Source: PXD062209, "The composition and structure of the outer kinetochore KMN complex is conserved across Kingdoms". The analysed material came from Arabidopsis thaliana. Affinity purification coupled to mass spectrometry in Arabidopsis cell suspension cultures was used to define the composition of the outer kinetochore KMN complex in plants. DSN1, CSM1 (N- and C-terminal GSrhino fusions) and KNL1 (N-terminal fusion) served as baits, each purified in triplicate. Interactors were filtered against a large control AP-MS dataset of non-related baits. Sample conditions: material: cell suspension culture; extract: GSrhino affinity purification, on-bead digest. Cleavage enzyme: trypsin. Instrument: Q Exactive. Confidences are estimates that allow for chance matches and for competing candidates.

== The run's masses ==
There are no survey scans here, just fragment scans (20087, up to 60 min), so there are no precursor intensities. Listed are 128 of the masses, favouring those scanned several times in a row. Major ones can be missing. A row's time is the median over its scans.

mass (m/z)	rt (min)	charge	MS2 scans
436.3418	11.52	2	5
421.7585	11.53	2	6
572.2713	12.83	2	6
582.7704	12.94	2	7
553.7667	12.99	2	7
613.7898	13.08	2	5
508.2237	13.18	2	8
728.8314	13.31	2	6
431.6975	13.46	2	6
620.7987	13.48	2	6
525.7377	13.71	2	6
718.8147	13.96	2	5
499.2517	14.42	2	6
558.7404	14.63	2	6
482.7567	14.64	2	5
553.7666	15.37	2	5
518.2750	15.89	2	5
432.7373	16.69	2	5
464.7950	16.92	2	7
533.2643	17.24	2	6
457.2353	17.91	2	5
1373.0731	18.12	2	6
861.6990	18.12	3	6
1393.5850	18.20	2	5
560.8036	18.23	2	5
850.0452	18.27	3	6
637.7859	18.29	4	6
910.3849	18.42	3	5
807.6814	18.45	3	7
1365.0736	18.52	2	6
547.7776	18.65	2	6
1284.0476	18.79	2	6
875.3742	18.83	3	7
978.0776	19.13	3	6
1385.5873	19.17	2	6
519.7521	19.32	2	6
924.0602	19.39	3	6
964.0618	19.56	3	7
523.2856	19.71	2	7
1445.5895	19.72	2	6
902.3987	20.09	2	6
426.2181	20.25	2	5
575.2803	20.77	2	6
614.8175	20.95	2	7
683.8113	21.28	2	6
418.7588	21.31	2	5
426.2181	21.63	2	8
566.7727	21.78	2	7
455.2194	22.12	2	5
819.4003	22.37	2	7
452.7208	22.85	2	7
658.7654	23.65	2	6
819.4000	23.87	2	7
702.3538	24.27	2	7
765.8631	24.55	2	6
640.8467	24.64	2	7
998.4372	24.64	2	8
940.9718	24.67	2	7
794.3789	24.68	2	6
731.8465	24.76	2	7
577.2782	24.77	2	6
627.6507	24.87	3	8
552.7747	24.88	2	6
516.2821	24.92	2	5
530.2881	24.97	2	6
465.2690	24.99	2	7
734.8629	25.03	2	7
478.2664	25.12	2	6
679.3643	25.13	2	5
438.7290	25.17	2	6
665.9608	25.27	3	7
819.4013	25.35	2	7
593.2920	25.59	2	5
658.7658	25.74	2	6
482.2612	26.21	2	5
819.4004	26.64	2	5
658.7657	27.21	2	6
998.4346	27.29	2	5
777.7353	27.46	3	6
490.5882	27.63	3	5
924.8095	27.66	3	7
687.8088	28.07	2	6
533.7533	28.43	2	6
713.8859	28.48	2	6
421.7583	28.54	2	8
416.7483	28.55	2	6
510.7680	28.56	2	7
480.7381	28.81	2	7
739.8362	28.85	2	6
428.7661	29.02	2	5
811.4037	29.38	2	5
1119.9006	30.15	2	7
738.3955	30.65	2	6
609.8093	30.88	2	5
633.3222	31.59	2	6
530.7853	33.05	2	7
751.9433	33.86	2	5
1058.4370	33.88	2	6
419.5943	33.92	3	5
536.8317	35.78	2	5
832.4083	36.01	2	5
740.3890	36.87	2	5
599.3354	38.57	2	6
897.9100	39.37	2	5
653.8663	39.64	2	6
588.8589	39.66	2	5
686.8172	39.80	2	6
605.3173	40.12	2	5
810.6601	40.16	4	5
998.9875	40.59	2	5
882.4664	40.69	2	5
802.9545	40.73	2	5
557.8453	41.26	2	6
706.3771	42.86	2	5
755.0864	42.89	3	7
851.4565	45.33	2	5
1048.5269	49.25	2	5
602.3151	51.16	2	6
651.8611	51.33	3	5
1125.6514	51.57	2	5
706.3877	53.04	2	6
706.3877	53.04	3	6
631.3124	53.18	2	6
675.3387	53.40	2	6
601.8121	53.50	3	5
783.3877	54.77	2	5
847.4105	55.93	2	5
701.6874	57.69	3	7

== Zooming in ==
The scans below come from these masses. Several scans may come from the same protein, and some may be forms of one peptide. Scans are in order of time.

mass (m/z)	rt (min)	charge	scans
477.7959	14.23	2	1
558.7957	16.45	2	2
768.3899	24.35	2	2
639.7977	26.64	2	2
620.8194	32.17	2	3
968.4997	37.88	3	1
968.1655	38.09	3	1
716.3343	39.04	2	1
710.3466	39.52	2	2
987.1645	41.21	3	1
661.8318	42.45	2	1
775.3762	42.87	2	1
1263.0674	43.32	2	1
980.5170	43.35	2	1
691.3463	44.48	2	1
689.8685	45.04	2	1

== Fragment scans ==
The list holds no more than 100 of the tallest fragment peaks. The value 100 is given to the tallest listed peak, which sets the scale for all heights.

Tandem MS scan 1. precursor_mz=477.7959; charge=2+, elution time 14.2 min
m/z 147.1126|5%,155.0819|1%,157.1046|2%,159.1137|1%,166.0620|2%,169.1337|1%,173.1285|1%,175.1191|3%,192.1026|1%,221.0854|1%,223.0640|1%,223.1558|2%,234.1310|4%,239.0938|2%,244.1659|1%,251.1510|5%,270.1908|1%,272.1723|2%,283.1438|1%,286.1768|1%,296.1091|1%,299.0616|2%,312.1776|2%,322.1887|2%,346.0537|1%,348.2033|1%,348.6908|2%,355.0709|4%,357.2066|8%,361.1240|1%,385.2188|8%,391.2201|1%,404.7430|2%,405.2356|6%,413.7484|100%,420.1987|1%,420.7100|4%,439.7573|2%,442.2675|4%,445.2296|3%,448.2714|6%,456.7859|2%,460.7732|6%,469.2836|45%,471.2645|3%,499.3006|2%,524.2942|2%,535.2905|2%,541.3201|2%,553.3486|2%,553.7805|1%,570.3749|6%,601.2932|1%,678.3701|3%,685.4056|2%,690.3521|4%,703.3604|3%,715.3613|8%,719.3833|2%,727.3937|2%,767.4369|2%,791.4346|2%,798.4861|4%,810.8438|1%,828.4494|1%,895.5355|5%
Sequences that fit:
* RLDRPGLK, 0.99
Ions assigned:
mz,ion
469.28,parent-NH3(2+)
385.22,b3
570.37,y5
147.11,y1
798.49,y7
678.37,b6-NH3
541.32,b4
553.35,y5-NH3
404.74,b7(2+)
524.29,b4-NH3
685.41,y6
270.19,b2
348.20,b6(2+)

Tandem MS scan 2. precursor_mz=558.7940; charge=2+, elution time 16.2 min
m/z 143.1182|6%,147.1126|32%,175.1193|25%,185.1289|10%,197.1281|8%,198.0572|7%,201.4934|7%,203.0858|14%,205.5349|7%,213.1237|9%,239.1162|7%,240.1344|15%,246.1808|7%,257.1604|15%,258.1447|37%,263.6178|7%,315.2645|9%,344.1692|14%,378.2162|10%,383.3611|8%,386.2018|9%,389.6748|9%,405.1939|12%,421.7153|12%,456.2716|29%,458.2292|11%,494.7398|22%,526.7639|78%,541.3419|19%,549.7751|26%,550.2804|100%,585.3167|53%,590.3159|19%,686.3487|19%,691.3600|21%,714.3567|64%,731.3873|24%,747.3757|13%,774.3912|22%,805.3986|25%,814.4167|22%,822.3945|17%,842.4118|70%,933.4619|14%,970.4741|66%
Sequences that fit:
* RLWEEQQK, 0.95
Ions assigned:
mz,ion
550.28,parent-NH3(2+)
842.41,b6
970.47,b7
714.36,b5
585.32,b4
258.14,y2-NH3
147.11,y1
456.27,b3
814.42,a6
257.16,y2-H2O
421.72,b6(2+)
386.20,y3-NH3

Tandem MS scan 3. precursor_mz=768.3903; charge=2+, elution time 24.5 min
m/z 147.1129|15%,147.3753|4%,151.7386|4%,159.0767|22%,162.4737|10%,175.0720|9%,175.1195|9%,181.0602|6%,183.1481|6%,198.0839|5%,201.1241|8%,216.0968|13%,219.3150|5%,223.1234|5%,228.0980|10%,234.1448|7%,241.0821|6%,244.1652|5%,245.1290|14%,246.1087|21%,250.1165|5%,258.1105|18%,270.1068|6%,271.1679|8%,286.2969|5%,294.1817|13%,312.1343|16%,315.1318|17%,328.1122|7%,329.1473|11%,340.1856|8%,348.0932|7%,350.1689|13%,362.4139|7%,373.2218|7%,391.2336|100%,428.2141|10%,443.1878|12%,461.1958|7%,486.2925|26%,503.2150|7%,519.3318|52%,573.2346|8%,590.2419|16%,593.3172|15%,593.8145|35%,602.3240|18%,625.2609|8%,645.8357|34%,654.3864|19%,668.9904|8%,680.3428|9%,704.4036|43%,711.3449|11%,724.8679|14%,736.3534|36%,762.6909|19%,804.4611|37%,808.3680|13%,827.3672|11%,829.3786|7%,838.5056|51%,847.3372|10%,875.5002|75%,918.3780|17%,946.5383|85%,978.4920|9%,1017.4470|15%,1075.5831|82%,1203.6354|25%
Sequences that fit:
* SASSQEAADAVKPFK, 0.99
Ions assigned:
mz,ion
391.23,y3
946.54,y9
1075.58,y10
875.50,y8
519.33,y4
804.46,y7
593.81,y11-NH3(2+)
645.84,y12(2+)
1203.64,y11
159.08,b2
246.11,b3
258.11,internal QE
602.32,y11(2+)
315.13,b4-H2O
918.38,b10
590.24,b6
147.11,y1
1017.45,b11
593.32,y11-H2O(2+)
245.13,internal PF
724.87,y14(2+)
216.10,internal SQ
294.18,y2
443.19,b5-H2O
329.15,internal QEA
228.10,b3-H2O
847.34,b9
175.07,internal SS
680.34,y13-H2O(2+)
461.20,b5
373.22,y3-H2O

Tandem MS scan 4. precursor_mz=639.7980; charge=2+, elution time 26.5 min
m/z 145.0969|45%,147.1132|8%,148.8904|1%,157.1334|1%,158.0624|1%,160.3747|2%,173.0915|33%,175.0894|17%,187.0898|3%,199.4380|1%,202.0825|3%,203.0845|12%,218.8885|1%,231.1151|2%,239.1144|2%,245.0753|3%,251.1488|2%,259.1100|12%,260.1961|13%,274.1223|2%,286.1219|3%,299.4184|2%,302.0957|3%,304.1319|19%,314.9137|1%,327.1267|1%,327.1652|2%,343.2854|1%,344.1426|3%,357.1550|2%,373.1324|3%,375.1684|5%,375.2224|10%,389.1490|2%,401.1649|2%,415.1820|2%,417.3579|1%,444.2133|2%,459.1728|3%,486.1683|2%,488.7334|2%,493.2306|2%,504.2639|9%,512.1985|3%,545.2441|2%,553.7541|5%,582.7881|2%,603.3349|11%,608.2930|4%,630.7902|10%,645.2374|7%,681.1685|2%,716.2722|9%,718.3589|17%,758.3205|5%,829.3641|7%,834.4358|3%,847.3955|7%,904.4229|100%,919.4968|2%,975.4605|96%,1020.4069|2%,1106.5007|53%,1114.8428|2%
Sequences that fit:
* TAMAGEDVEDIK, 0.99
Ions assigned:
mz,ion
904.42,y8
975.46,y9
1106.50,y10
145.10,a2
173.09,b2
304.13,b3
718.36,y6
175.09,internal AM-CO
260.20,y2
203.08,internal AM
603.33,y5
375.22,y3
630.79,parent-H2O(2+)
504.26,y4
147.11,y1
847.40,y7
375.17,b4
553.75,y10(2+)
373.13,internal AGED
459.17,internal DVED
245.08,internal ED
286.12,b3-H2O
302.10,internal GED
344.14,internal EDV
274.12,internal AMA
401.16,internal GEDV
357.16,b4-H2O
545.24,y10-NH3(2+)
389.15,internal MAGE

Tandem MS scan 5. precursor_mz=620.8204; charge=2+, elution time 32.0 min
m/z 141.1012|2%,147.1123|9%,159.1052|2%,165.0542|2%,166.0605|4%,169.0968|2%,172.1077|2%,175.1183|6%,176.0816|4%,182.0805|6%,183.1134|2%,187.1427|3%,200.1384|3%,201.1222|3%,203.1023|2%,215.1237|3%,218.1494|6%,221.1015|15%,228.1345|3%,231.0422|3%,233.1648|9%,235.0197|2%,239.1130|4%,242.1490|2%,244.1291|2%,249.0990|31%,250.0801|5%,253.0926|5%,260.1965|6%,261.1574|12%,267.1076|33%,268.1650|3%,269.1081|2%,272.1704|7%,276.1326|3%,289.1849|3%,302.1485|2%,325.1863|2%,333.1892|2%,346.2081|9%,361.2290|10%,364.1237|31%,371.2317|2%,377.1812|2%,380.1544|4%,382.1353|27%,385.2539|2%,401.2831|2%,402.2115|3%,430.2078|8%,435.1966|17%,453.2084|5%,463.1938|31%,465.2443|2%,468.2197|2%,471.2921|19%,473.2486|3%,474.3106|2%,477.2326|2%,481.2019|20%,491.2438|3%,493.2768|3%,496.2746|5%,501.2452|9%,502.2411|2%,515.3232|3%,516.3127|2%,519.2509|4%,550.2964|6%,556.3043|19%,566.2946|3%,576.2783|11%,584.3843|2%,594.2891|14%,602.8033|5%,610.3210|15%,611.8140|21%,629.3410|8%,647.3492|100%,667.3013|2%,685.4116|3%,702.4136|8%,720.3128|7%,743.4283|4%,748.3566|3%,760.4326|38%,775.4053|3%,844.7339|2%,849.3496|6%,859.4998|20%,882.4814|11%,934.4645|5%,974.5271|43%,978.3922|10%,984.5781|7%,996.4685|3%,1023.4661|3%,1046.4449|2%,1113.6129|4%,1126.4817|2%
Sequences that fit:
* EHDVLPGFGAAK, 0.99
Ions assigned:
mz,ion
647.35,y7
974.53,y10
760.43,y8
267.11,b2
364.12,b3-H2O
463.19,b4-H2O
249.10,b2-H2O
382.14,b3
611.81,parent-H2O(2+)
859.50,y9
481.20,b4
594.29,b5
576.28,b5-H2O
346.21,y4
147.11,y1
501.25,internal PGFGAA
430.21,internal PGFGA
550.30,y6
218.15,y2
253.09,internal HD
453.21,a4
239.11,a2
566.29,a5
200.14,y2-H2O
493.28,y5
268.17,internal LPG
276.13,internal FGA
748.36,b7
289.18,y3
201.12,y2-NH3
465.24,internal HDVL
302.15,internal PGF

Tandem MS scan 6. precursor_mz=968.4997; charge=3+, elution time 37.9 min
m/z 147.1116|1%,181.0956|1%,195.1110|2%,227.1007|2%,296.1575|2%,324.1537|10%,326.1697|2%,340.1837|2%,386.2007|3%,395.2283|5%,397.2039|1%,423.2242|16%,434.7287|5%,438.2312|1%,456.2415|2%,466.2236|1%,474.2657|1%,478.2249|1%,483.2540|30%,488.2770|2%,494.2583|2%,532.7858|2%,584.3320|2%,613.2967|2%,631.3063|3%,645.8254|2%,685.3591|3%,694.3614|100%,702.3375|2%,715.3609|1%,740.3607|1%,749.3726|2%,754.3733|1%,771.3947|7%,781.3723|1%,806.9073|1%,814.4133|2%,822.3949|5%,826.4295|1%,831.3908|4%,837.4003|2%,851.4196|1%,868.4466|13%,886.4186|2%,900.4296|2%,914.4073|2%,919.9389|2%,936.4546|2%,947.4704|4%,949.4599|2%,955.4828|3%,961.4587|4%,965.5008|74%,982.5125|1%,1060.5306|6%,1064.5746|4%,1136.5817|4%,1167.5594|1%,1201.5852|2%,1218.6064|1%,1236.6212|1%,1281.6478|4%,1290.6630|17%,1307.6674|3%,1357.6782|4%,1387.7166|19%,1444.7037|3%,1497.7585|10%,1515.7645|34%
Sequences that fit:
* FSGPLEAETKPTVSAPPEVPPPADNNLK with an M+1 precursor, 0.99
Ions assigned:
mz,ion
694.36,y13(2+)
965.50,y9
1515.76,b15
483.25,y9(2+)
1387.72,y13
1290.66,y12
423.22,internal PPEV
868.45,y8
324.15,internal PPE
1497.76,b15-H2O
771.39,y7
1060.53,b10
434.73,y8(2+)
1064.57,y10
1136.58,y22(2+)
831.39,b8
1357.68,b13
631.31,b6
685.36,y13-H2O(2+)
386.20,y7(2+)
1444.70,b14
326.17,internal PEV
814.41,y16-NH3(2+)
195.11,internal PP
613.30,b6-H2O
702.34,b7
645.83,y12(2+)
488.28,y4
914.41,b9-H2O
749.37,b15-H2O(2+)
532.79,y10(2+)
456.24,internal ETKP
227.10,internal PE
340.18,internal PLE
147.11,y1
478.22,internal PPPAD
806.91,b16(2+)
754.37,y7-NH3
851.42,y8-NH3
397.20,internal GPLE

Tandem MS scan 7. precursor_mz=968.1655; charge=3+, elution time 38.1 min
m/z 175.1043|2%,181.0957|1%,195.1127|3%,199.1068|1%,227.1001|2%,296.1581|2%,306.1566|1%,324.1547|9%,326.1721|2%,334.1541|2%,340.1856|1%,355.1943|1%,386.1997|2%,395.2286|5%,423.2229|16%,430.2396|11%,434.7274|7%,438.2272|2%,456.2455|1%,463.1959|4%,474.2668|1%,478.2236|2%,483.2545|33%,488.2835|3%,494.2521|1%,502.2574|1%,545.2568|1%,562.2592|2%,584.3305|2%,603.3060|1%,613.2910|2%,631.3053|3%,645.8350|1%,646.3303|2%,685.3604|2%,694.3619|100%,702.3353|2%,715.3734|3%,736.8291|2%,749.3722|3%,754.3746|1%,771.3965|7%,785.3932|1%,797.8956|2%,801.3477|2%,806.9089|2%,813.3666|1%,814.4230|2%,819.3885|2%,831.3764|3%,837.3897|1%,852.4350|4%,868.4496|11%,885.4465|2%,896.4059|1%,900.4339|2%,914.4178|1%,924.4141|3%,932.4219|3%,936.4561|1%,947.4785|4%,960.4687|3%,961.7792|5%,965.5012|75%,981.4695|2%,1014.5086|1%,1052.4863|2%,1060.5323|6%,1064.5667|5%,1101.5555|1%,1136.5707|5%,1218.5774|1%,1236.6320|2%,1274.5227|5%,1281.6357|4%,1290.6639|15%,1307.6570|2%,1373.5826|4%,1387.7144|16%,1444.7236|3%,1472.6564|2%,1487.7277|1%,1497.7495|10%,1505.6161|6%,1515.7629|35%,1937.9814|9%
Sequences that fit:
* FSGPLEAETKPTVSAPPEVPPPADNNLK, 0.99
Ions assigned:
mz,ion
694.36,y13(2+)
965.50,y9
1515.76,b15
483.25,y9(2+)
423.22,internal PPEV
1387.71,y13
1290.66,y12
868.45,y8
1497.75,b15-H2O
324.15,internal PPE
1937.98,b19
771.40,y7
434.73,y8(2+)
1060.53,b10
1064.57,y10
1444.72,b14
631.31,b6
932.42,b9
831.38,b8
749.37,b15-H2O(2+)
195.11,internal PP
488.28,y4
326.17,internal PEV
685.36,y13-H2O(2+)
613.29,b6-H2O
478.22,internal PPPAD
814.42,y16-NH3(2+)
702.34,b7
386.20,y7(2+)
227.10,internal PE
806.91,b16(2+)
456.25,internal ETKP
603.31,y5
355.19,internal SGPL
502.26,b5
181.10,internal PT-H2O
813.37,b8-H2O
474.27,a5
754.37,y7-NH3
340.19,internal PLE
914.42,b9-H2O
645.84,y12(2+)
199.11,internal PT

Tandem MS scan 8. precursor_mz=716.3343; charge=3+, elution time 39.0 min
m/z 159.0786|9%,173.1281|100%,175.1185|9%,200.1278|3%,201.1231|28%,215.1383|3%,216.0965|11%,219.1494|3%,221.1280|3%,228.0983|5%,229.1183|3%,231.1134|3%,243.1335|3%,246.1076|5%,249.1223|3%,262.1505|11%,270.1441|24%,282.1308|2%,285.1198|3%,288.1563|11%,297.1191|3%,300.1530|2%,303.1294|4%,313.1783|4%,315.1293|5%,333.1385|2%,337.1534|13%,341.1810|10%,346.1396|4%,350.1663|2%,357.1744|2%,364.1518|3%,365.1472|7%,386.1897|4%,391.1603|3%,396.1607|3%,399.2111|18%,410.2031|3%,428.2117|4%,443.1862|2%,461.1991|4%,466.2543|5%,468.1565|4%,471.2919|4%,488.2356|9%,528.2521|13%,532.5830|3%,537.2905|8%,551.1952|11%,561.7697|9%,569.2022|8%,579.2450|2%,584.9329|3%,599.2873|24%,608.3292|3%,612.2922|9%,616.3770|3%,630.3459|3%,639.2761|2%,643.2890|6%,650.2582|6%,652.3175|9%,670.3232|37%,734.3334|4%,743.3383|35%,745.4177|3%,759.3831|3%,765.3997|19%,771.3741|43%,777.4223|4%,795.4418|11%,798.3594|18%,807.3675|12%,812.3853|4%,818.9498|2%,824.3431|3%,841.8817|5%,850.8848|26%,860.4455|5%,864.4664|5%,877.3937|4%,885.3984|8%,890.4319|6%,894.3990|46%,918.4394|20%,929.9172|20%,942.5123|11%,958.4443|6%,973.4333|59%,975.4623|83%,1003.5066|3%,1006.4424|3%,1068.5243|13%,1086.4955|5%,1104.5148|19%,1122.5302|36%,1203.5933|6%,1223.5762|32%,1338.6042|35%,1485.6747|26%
Sequences that fit:
* SLSASSQFDTFGFTAAEHSR with an M+1 precursor, 0.99
Ions assigned:
mz,ion
173.13,a2
975.46,y9
973.43,y18(2+)
894.40,y16(2+)
771.37,y7
670.32,y6
1122.53,y10
1338.60,y12
743.34,y13(2+)
1223.58,y11
201.12,b2
850.88,y15(2+)
1485.67,y13
270.14,b3-H2O
599.29,y5
918.44,y8
929.92,y17(2+)
1104.51,y10-H2O
399.21,y3
798.36,y14-H2O(2+)
528.25,y4
807.37,y14(2+)
216.10,internal SQ
288.16,b3
262.15,y2
341.18,b4-H2O
612.29,y11(2+)
488.24,y9(2+)
652.32,y6-H2O
561.77,y10(2+)
175.12,y1
885.40,y16-H2O(2+)
958.44,y9-NH3
246.11,internal SAS
228.10,internal SAS-H2O
841.88,y15-H2O(2+)
386.19,y7(2+)
734.33,y13-H2O(2+)
303.13,internal SSQ
346.14,internal FDT-H2O
428.21,b5-H2O
364.15,internal FDT
391.16,internal QFD
285.12,internal SSQ-H2O
221.13,internal TF-CO
1006.44,b10-H2O
249.12,internal TF
231.11,internal TF-H2O
333.14,internal SASS

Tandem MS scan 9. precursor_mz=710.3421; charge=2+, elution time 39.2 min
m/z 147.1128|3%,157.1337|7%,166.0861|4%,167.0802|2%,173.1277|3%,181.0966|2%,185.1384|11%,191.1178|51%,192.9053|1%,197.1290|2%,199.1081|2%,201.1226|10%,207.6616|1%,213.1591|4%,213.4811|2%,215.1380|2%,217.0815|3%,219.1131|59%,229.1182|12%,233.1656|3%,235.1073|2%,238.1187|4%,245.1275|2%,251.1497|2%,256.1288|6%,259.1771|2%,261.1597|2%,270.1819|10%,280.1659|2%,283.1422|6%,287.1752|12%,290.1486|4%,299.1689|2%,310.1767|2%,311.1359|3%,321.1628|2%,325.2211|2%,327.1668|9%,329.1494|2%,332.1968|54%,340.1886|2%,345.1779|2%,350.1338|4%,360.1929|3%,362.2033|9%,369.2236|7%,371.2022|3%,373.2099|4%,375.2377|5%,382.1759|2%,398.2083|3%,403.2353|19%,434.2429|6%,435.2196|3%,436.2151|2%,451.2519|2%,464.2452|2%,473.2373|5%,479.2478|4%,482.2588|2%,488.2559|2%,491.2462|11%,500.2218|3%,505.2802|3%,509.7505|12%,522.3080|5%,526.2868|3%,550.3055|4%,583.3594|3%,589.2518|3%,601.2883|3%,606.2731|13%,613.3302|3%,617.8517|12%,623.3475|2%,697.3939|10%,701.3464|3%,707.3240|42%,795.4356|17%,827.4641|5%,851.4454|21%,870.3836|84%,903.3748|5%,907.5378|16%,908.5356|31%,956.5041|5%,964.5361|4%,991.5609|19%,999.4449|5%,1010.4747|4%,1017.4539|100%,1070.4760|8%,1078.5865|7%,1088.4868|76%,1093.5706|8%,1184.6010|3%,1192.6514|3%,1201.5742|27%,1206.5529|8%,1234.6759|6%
Sequences that fit:
* AFLAFYTDENTK, 0.99
Ions assigned:
mz,ion
1017.45,y8
870.38,y7
1088.49,y9
219.11,b2
332.20,b3
191.12,a2
707.32,y6
1201.57,y10
403.24,b4
606.27,y5
491.25,y4
362.20,y3
1070.48,y9-H2O
999.44,y8-H2O
522.31,a5
473.24,y4-H2O
375.24,a4
550.31,b5
500.22,y8-H2O(2+)
601.29,y10(2+)
589.25,y5-NH3
147.11,y1
233.17,internal FL-CO
217.08,internal TD
261.16,internal FL
345.18,y3-NH3
382.18,internal AFY
Likely co-fragmented peptide: EVVELPMLHPEK/2 at m/z 710.88, with b2 229.12, y3 373.21, y5 623.35, y7 851.45, y9 1093.57

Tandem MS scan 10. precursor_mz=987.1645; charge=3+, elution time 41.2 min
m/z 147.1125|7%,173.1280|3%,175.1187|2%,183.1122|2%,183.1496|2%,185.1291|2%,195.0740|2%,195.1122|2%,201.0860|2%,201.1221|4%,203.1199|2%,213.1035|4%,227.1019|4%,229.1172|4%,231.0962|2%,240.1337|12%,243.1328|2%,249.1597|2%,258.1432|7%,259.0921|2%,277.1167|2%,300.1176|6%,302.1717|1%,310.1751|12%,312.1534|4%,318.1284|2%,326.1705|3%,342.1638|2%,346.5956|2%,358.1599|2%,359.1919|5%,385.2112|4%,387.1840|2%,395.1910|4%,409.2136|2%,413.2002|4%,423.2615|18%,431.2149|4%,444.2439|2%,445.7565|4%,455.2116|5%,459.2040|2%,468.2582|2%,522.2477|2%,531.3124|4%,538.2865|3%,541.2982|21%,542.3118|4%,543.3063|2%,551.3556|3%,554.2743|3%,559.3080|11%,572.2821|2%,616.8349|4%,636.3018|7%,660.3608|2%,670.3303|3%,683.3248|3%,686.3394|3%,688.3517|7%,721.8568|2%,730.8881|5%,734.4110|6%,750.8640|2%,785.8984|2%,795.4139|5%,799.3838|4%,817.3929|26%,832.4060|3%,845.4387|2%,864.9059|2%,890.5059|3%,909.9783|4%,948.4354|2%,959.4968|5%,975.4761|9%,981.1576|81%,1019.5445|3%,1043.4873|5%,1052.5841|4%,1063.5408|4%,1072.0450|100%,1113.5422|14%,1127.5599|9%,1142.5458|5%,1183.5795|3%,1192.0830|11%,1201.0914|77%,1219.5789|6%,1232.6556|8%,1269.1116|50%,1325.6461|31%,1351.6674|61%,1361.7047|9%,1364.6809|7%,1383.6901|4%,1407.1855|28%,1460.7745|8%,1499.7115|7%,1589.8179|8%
Sequences that fit:
* KETSIEEPEVEVEVENVERPVDLYK, 0.98
Ions assigned:
mz,ion
1072.05,y18(2+)
981.16,parent-H2O(3+)
1201.09,y20(2+)
1351.67,y23(2+)
1269.11,b22(2+)
1325.65,b23(2+)
1407.19,b24(2+)
817.39,b7
541.30,b5-H2O
423.26,y3
1113.54,b19(2+)
240.13,b2-H2O
310.18,y2
559.31,b5
1192.08,y20-H2O(2+)
1361.70,y11
1127.56,y19-H2O(2+)
1232.66,y10
1589.82,y13
1460.77,y12
147.11,y1
1499.71,b13
688.35,b6
258.14,b2
636.30,b11(2+)
734.41,y6
300.12,internal ETS-H2O
455.21,internal EPEV
795.41,y13(2+)
359.19,b3
1043.49,b9
730.89,y12(2+)
1142.55,b10
616.83,y10(2+)
445.76,y7(2+)
227.10,internal EP
799.38,b7-H2O
229.12,internal EV
531.31,a5
1063.54,y18-NH3(2+)
431.21,internal ETSI
201.12,internal SI
312.15,internal PVD
538.29,y4
1019.54,y8
890.51,y7
326.17,internal PEV
683.32,internal PEVEVE
173.13,internal SI-CO
670.33,b6-H2O
231.10,internal ET
243.13,internal IE
318.13,internal ETS
183.11,internal SI-H2O
342.16,b3-NH3
522.25,b9(2+)
358.16,internal EVE
468.26,internal RPVD
259.09,internal EE
302.17,internal TSI

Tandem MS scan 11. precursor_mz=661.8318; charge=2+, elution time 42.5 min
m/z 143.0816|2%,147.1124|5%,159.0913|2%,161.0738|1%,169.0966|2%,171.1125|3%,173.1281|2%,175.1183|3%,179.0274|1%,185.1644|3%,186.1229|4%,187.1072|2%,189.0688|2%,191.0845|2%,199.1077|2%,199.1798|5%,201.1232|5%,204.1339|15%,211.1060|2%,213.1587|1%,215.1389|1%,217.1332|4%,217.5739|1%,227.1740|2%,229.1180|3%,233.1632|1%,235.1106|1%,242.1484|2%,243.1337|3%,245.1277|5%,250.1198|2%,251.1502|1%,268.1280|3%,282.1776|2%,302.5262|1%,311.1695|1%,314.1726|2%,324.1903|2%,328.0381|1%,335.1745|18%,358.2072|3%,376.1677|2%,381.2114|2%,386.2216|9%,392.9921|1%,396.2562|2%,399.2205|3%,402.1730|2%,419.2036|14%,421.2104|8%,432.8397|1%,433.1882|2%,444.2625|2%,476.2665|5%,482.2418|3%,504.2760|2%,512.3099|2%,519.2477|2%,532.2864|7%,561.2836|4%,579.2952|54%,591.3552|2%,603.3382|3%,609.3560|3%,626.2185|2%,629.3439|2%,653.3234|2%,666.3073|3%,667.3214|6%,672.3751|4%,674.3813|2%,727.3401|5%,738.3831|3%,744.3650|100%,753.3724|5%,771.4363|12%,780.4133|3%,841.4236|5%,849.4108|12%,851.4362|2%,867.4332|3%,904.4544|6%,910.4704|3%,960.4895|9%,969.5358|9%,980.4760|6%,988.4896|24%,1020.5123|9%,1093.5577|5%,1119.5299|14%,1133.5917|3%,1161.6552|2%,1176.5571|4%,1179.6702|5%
Sequences that fit:
* RFDLPDPFMGK, 0.99
Ions assigned:
mz,ion
744.37,b6
579.30,y5
988.49,b8
335.17,y3
204.13,y2
419.20,b3
1119.53,b9
960.49,a8
421.21,b7(2+)
532.29,b4
904.45,y8
245.13,internal PF
727.34,b6-NH3
841.42,b7
147.11,y1
201.12,internal DL-CO
1176.56,b10
217.13,internal PF-CO
186.12,y2-H2O
229.12,internal DL
482.24,y4
187.11,y2-NH3
653.32,parent-NH3(2+)
629.34,b5
433.19,internal PFMG
402.17,b3-NH3
376.17,internal PFM
189.07,internal MG
161.07,internal MG-CO

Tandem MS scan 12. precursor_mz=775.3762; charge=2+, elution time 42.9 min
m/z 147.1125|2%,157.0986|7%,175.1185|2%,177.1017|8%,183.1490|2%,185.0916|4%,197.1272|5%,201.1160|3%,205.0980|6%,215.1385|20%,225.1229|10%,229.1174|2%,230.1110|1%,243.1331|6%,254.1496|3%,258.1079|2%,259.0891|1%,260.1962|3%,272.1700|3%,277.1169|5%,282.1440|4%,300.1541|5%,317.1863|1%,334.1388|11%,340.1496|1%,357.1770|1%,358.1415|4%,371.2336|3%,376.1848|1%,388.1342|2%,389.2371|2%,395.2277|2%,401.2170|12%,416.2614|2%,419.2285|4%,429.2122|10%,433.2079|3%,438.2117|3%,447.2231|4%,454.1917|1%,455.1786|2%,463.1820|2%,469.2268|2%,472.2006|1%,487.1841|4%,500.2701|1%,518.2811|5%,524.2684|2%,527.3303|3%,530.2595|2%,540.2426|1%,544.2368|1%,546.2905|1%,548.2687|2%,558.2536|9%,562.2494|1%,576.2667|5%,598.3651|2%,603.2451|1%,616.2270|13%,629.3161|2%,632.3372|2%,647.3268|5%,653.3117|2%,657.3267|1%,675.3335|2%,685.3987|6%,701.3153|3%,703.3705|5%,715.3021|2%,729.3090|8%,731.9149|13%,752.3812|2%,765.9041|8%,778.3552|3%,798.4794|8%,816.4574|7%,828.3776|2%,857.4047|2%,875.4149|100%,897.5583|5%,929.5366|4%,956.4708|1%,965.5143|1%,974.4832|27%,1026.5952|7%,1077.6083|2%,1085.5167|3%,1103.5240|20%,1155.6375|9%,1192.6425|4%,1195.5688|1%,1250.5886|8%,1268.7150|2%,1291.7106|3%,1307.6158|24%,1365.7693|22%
Sequences that fit:
* ELGFEVPMEEEIK, 0.99
Ions assigned:
mz,ion
875.41,y7
974.48,y8
1307.62,y11
1103.52,y9
215.14,a2
616.23,internal PMEEE
334.14,internal GFE
225.12,b2-H2O
429.21,b4-H2O
558.25,b5-H2O
177.10,internal GF-CO
729.31,internal PMEEEI
1250.59,y10
243.13,b2
205.10,internal GF
277.12,internal FE
647.33,y5
197.13,internal VP
576.27,b5
300.15,b3
518.28,y4
282.14,b3-H2O
419.23,a4
447.22,b4
487.18,internal PMEE
358.14,internal PME
438.21,y7(2+)
1085.52,y9-H2O
433.21,internal GFEV
260.20,y2
675.33,b6
857.40,y7-H2O
629.32,y5-H2O
389.24,y3
229.12,internal EV
147.11,y1
548.27,a5
388.13,internal EEE
956.47,y8-H2O
376.18,internal FEV
500.27,y4-H2O
657.33,b6-H2O
Likely co-fragmented peptide: SPPIEEVISAGVVPR/2 at m/z 775.43, with y1 175.12, b2 185.09, y2 272.17, b4 395.23, b5 524.27, y5 527.33, y6 598.37, b6 653.31, y7 685.40, b7 752.38, y8 798.48, y10 1026.60, y11 1155.64, y12 1268.72, y13 1365.77

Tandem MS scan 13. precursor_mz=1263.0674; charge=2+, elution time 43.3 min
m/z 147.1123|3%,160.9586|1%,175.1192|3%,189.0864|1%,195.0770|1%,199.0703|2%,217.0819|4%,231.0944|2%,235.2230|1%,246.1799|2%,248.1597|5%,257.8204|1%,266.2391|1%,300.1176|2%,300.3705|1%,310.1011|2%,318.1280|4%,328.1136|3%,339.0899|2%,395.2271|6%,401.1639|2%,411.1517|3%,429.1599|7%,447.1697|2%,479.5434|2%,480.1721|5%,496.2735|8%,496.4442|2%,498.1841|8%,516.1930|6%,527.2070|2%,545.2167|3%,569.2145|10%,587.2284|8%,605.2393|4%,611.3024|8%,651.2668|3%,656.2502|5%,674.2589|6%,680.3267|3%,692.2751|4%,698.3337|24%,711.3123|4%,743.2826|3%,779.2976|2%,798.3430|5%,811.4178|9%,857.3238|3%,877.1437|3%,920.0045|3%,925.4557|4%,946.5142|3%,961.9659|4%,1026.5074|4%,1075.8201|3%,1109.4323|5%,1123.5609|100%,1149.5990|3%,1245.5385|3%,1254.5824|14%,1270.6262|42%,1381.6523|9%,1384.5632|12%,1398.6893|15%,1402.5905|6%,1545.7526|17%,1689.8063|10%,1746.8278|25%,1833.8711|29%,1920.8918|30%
Sequences that fit:
* ETDTSASSGGSFQFPTNLSDTFTK, 0.99
Ions assigned:
mz,ion
1123.56,y10
1270.63,y11
1920.89,y18
1833.87,y17
1746.83,y16
698.33,y6
1545.75,y13
1398.69,y12
1384.56,b14-H2O
1689.81,y15
811.42,y7
1381.65,y12-NH3
496.27,y4
611.30,y5
587.23,b6-H2O
429.16,b4-H2O
395.23,y3
674.26,b7-H2O
516.19,b5-H2O
1109.43,b12-H2O
248.16,y2
605.24,b6
318.13,a3
925.46,y8
217.08,internal TD
692.28,b7
1026.51,y9
147.11,y1
328.11,b3-H2O
680.33,y6-H2O
447.17,b4
779.30,b8
199.07,internal TD-H2O
231.09,b2
189.09,internal TS

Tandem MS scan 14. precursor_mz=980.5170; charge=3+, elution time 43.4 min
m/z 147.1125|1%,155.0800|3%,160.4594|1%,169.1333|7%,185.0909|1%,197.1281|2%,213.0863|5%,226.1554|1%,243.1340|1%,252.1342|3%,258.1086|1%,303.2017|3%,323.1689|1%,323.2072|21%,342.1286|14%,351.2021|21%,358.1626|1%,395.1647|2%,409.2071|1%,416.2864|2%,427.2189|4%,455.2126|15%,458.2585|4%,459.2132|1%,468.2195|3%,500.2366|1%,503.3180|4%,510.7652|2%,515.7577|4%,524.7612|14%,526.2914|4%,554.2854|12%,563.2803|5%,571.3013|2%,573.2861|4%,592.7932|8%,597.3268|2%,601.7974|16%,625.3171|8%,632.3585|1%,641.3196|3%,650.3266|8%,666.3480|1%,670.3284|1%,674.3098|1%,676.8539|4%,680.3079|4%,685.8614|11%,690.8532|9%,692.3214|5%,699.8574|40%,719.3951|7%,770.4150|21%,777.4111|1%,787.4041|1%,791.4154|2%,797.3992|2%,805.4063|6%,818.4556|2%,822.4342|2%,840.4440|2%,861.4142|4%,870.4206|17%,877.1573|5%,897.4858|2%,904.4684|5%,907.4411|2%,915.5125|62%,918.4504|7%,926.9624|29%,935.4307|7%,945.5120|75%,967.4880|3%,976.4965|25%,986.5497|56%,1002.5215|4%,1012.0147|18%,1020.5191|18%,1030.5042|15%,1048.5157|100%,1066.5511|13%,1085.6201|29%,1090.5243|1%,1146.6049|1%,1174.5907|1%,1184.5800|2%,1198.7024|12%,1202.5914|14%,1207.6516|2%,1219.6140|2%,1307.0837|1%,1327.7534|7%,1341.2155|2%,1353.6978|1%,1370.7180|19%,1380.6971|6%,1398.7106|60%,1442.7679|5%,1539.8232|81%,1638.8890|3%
Sequences that fit:
* EQHERPSAIPGPVPDELVAPVSESIGVK with an M+2 precursor, 0.99
Ions assigned:
mz,ion
1048.52,b9
1539.82,y15
945.51,y19(2+)
915.51,y9
1398.71,b13
986.55,y10
699.86,b13(2+)
926.96,b17(2+)
1085.62,y11
976.50,b18(2+)
351.20,internal PGPV
770.42,y15(2+)
1370.72,a13
1012.01,b19(2+)
1020.52,a9
870.42,b16(2+)
601.80,b11(2+)
1030.50,b9-H2O
455.21,internal PDEL
342.13,internal PDE
1202.59,b11
524.76,b9(2+)
1198.70,y12
690.85,b13-H2O(2+)
625.32,internal PDELVA
650.33,b12(2+)
592.79,b11-H2O(2+)
719.40,y7
1327.75,y13
918.45,b17-NH3(2+)
169.13,internal PV-CO
935.43,b8
1380.70,b13-H2O
1442.77,y14
563.28,internal PGPVPD
213.09,internal PD
458.26,y9(2+)
680.31,b5
515.76,b9-H2O(2+)
573.29,b10(2+)
503.32,y5
861.41,b16-H2O(2+)
468.22,b8(2+)
155.08,internal PG
303.20,y3
252.13,internal PGP
641.32,b12-H2O(2+)
967.49,b18-H2O(2+)
1638.89,y16
1184.58,b11-H2O
818.46,y8
907.44,a8
197.13,internal PV
416.29,y4
395.16,b3
147.11,y1
258.11,b2
409.21,internal PVPD
459.21,b8-H2O(2+)
1174.59,a11
243.13,internal EL
358.16,internal DEL
185.09,internal PS
632.36,y6
500.24,internal PVSES

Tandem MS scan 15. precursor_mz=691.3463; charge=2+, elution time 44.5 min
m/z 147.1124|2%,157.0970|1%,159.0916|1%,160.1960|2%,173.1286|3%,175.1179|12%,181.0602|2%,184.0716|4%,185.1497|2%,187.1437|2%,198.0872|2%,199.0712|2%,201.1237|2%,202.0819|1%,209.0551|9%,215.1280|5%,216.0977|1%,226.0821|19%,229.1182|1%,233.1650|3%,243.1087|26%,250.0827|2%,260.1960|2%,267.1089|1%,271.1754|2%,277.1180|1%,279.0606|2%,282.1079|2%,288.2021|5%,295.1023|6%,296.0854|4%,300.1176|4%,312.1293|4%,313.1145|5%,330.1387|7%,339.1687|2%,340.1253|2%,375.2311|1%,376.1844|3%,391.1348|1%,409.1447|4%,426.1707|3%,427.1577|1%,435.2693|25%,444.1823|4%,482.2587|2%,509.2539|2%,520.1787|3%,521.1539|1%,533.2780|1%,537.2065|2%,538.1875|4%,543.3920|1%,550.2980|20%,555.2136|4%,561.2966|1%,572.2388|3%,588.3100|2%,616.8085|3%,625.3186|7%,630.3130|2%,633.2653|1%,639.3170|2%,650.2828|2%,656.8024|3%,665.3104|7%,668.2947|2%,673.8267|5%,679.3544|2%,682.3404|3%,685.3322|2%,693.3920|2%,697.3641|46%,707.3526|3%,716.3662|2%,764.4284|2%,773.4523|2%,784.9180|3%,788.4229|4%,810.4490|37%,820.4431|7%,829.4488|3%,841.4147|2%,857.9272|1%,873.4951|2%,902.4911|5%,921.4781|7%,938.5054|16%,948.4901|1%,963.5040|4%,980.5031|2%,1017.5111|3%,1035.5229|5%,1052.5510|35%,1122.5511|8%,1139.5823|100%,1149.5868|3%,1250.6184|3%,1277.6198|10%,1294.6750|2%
Sequences that fit:
* NQSNQLFDFLR, 0.99
Ions assigned:
mz,ion
1139.58,y9
697.36,y5
810.45,y6
1052.55,y8
243.11,b2
435.27,y3
550.30,y4
226.08,b2-NH3
938.51,y7
175.12,y1
1122.55,y9-NH3
921.48,y7-NH3
625.32,y10-H2O(2+)
330.14,b3
1035.52,y8-NH3
288.20,y2
313.11,b3-NH3
184.07,internal SN-H2O
555.21,b5-NH3
444.18,b4
312.13,b3-H2O
426.17,b4-H2O
572.24,b5
1250.62,y10-NH3
376.18,internal LFD
682.34,parent-H2O(2+)
198.09,internal QS-H2O
685.33,b6
271.18,y2-NH3
679.35,y5-H2O
668.29,b6-NH3
427.16,b4-NH3
216.10,internal QS
202.08,internal SN

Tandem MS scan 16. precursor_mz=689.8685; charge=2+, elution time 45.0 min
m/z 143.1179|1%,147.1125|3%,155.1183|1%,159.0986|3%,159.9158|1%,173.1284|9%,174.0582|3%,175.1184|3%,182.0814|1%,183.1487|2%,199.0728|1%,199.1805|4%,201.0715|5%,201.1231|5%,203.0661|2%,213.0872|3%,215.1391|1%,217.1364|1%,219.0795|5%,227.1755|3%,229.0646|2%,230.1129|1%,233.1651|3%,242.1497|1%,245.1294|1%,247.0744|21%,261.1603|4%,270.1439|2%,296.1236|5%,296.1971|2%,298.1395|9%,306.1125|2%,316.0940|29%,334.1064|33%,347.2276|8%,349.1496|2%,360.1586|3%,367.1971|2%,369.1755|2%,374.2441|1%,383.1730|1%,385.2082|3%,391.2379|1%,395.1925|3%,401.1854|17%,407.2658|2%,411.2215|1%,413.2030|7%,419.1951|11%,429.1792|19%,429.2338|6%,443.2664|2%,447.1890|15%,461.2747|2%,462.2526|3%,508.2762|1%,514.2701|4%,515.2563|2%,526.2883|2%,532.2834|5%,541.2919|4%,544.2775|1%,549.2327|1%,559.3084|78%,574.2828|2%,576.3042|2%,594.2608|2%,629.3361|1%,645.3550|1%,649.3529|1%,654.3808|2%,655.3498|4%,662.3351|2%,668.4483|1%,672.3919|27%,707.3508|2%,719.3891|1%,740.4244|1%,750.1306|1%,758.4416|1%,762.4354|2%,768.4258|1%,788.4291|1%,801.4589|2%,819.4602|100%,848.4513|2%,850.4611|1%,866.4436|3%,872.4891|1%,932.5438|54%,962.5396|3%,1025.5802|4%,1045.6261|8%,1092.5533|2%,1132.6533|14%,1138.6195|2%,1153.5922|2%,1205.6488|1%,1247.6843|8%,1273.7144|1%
Sequences that fit:
* MDSLIFLPDTVK, 0.99
Ions assigned:
mz,ion
819.46,y7
559.31,y5
932.54,y8
334.11,b3
316.09,b3-H2O
672.39,y6
247.07,b2
429.18,b4-H2O
447.19,b4
1132.65,y10
419.20,a4
173.13,internal SL-CO
1247.68,y11
347.23,y3
1045.63,y9
413.20,internal PDTV
429.23,internal DSLI
201.12,internal SL
219.08,a2
541.29,y5-H2O
261.16,internal IF
199.18,internal LI-CO
147.11,y1
227.18,internal LI
213.09,internal PD
462.25,y4
233.17,internal IF-CO
203.07,internal DS
654.38,y6-H2O
229.06,b2-H2O
461.27,internal SLIF
306.11,a3
374.24,internal LIF

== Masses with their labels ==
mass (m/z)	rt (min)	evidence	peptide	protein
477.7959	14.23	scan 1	RLDRPGLK	TGH
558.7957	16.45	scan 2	RLWEEQQK	TGH
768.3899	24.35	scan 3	SASSQEAADAVKPFK	TGH
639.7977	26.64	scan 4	TAMAGEDVEDIK	HSP70-9
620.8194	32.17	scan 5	EHDVLPGFGAAK	TGH
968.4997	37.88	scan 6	FSGPLEAETKPTVSAPPEVPPPADNNLK with an M+1 precursor	TGH
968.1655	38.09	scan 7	FSGPLEAETKPTVSAPPEVPPPADNNLK	TGH
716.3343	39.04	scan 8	SLSASSQFDTFGFTAAEHSR with an M+1 precursor	TGH
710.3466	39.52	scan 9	AFLAFYTDENTK	TGH
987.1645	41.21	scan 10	KETSIEEPEVEVEVENVERPVDLYK	TGH
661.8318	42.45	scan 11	RFDLPDPFMGK	TGH
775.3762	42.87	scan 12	ELGFEVPMEEEIK	TGH
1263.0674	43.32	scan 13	ETDTSASSGGSFQFPTNLSDTFTK	TGH
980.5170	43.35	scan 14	EQHERPSAIPGPVPDELVAPVSESIGVK with an M+2 precursor	TGH
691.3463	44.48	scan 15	NQSNQLFDFLR	TGH
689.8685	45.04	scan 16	MDSLIFLPDTVK	a variant or close relative of TGH

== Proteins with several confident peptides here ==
- Scans 1, 2, 3, 5, 6, 7, 8, 9, 10, 11, 12, 13, 14, 15 and 16: 14 peptides of G patch domain-containing protein TGH (TGH, Q8GXN9) or of its close relatives.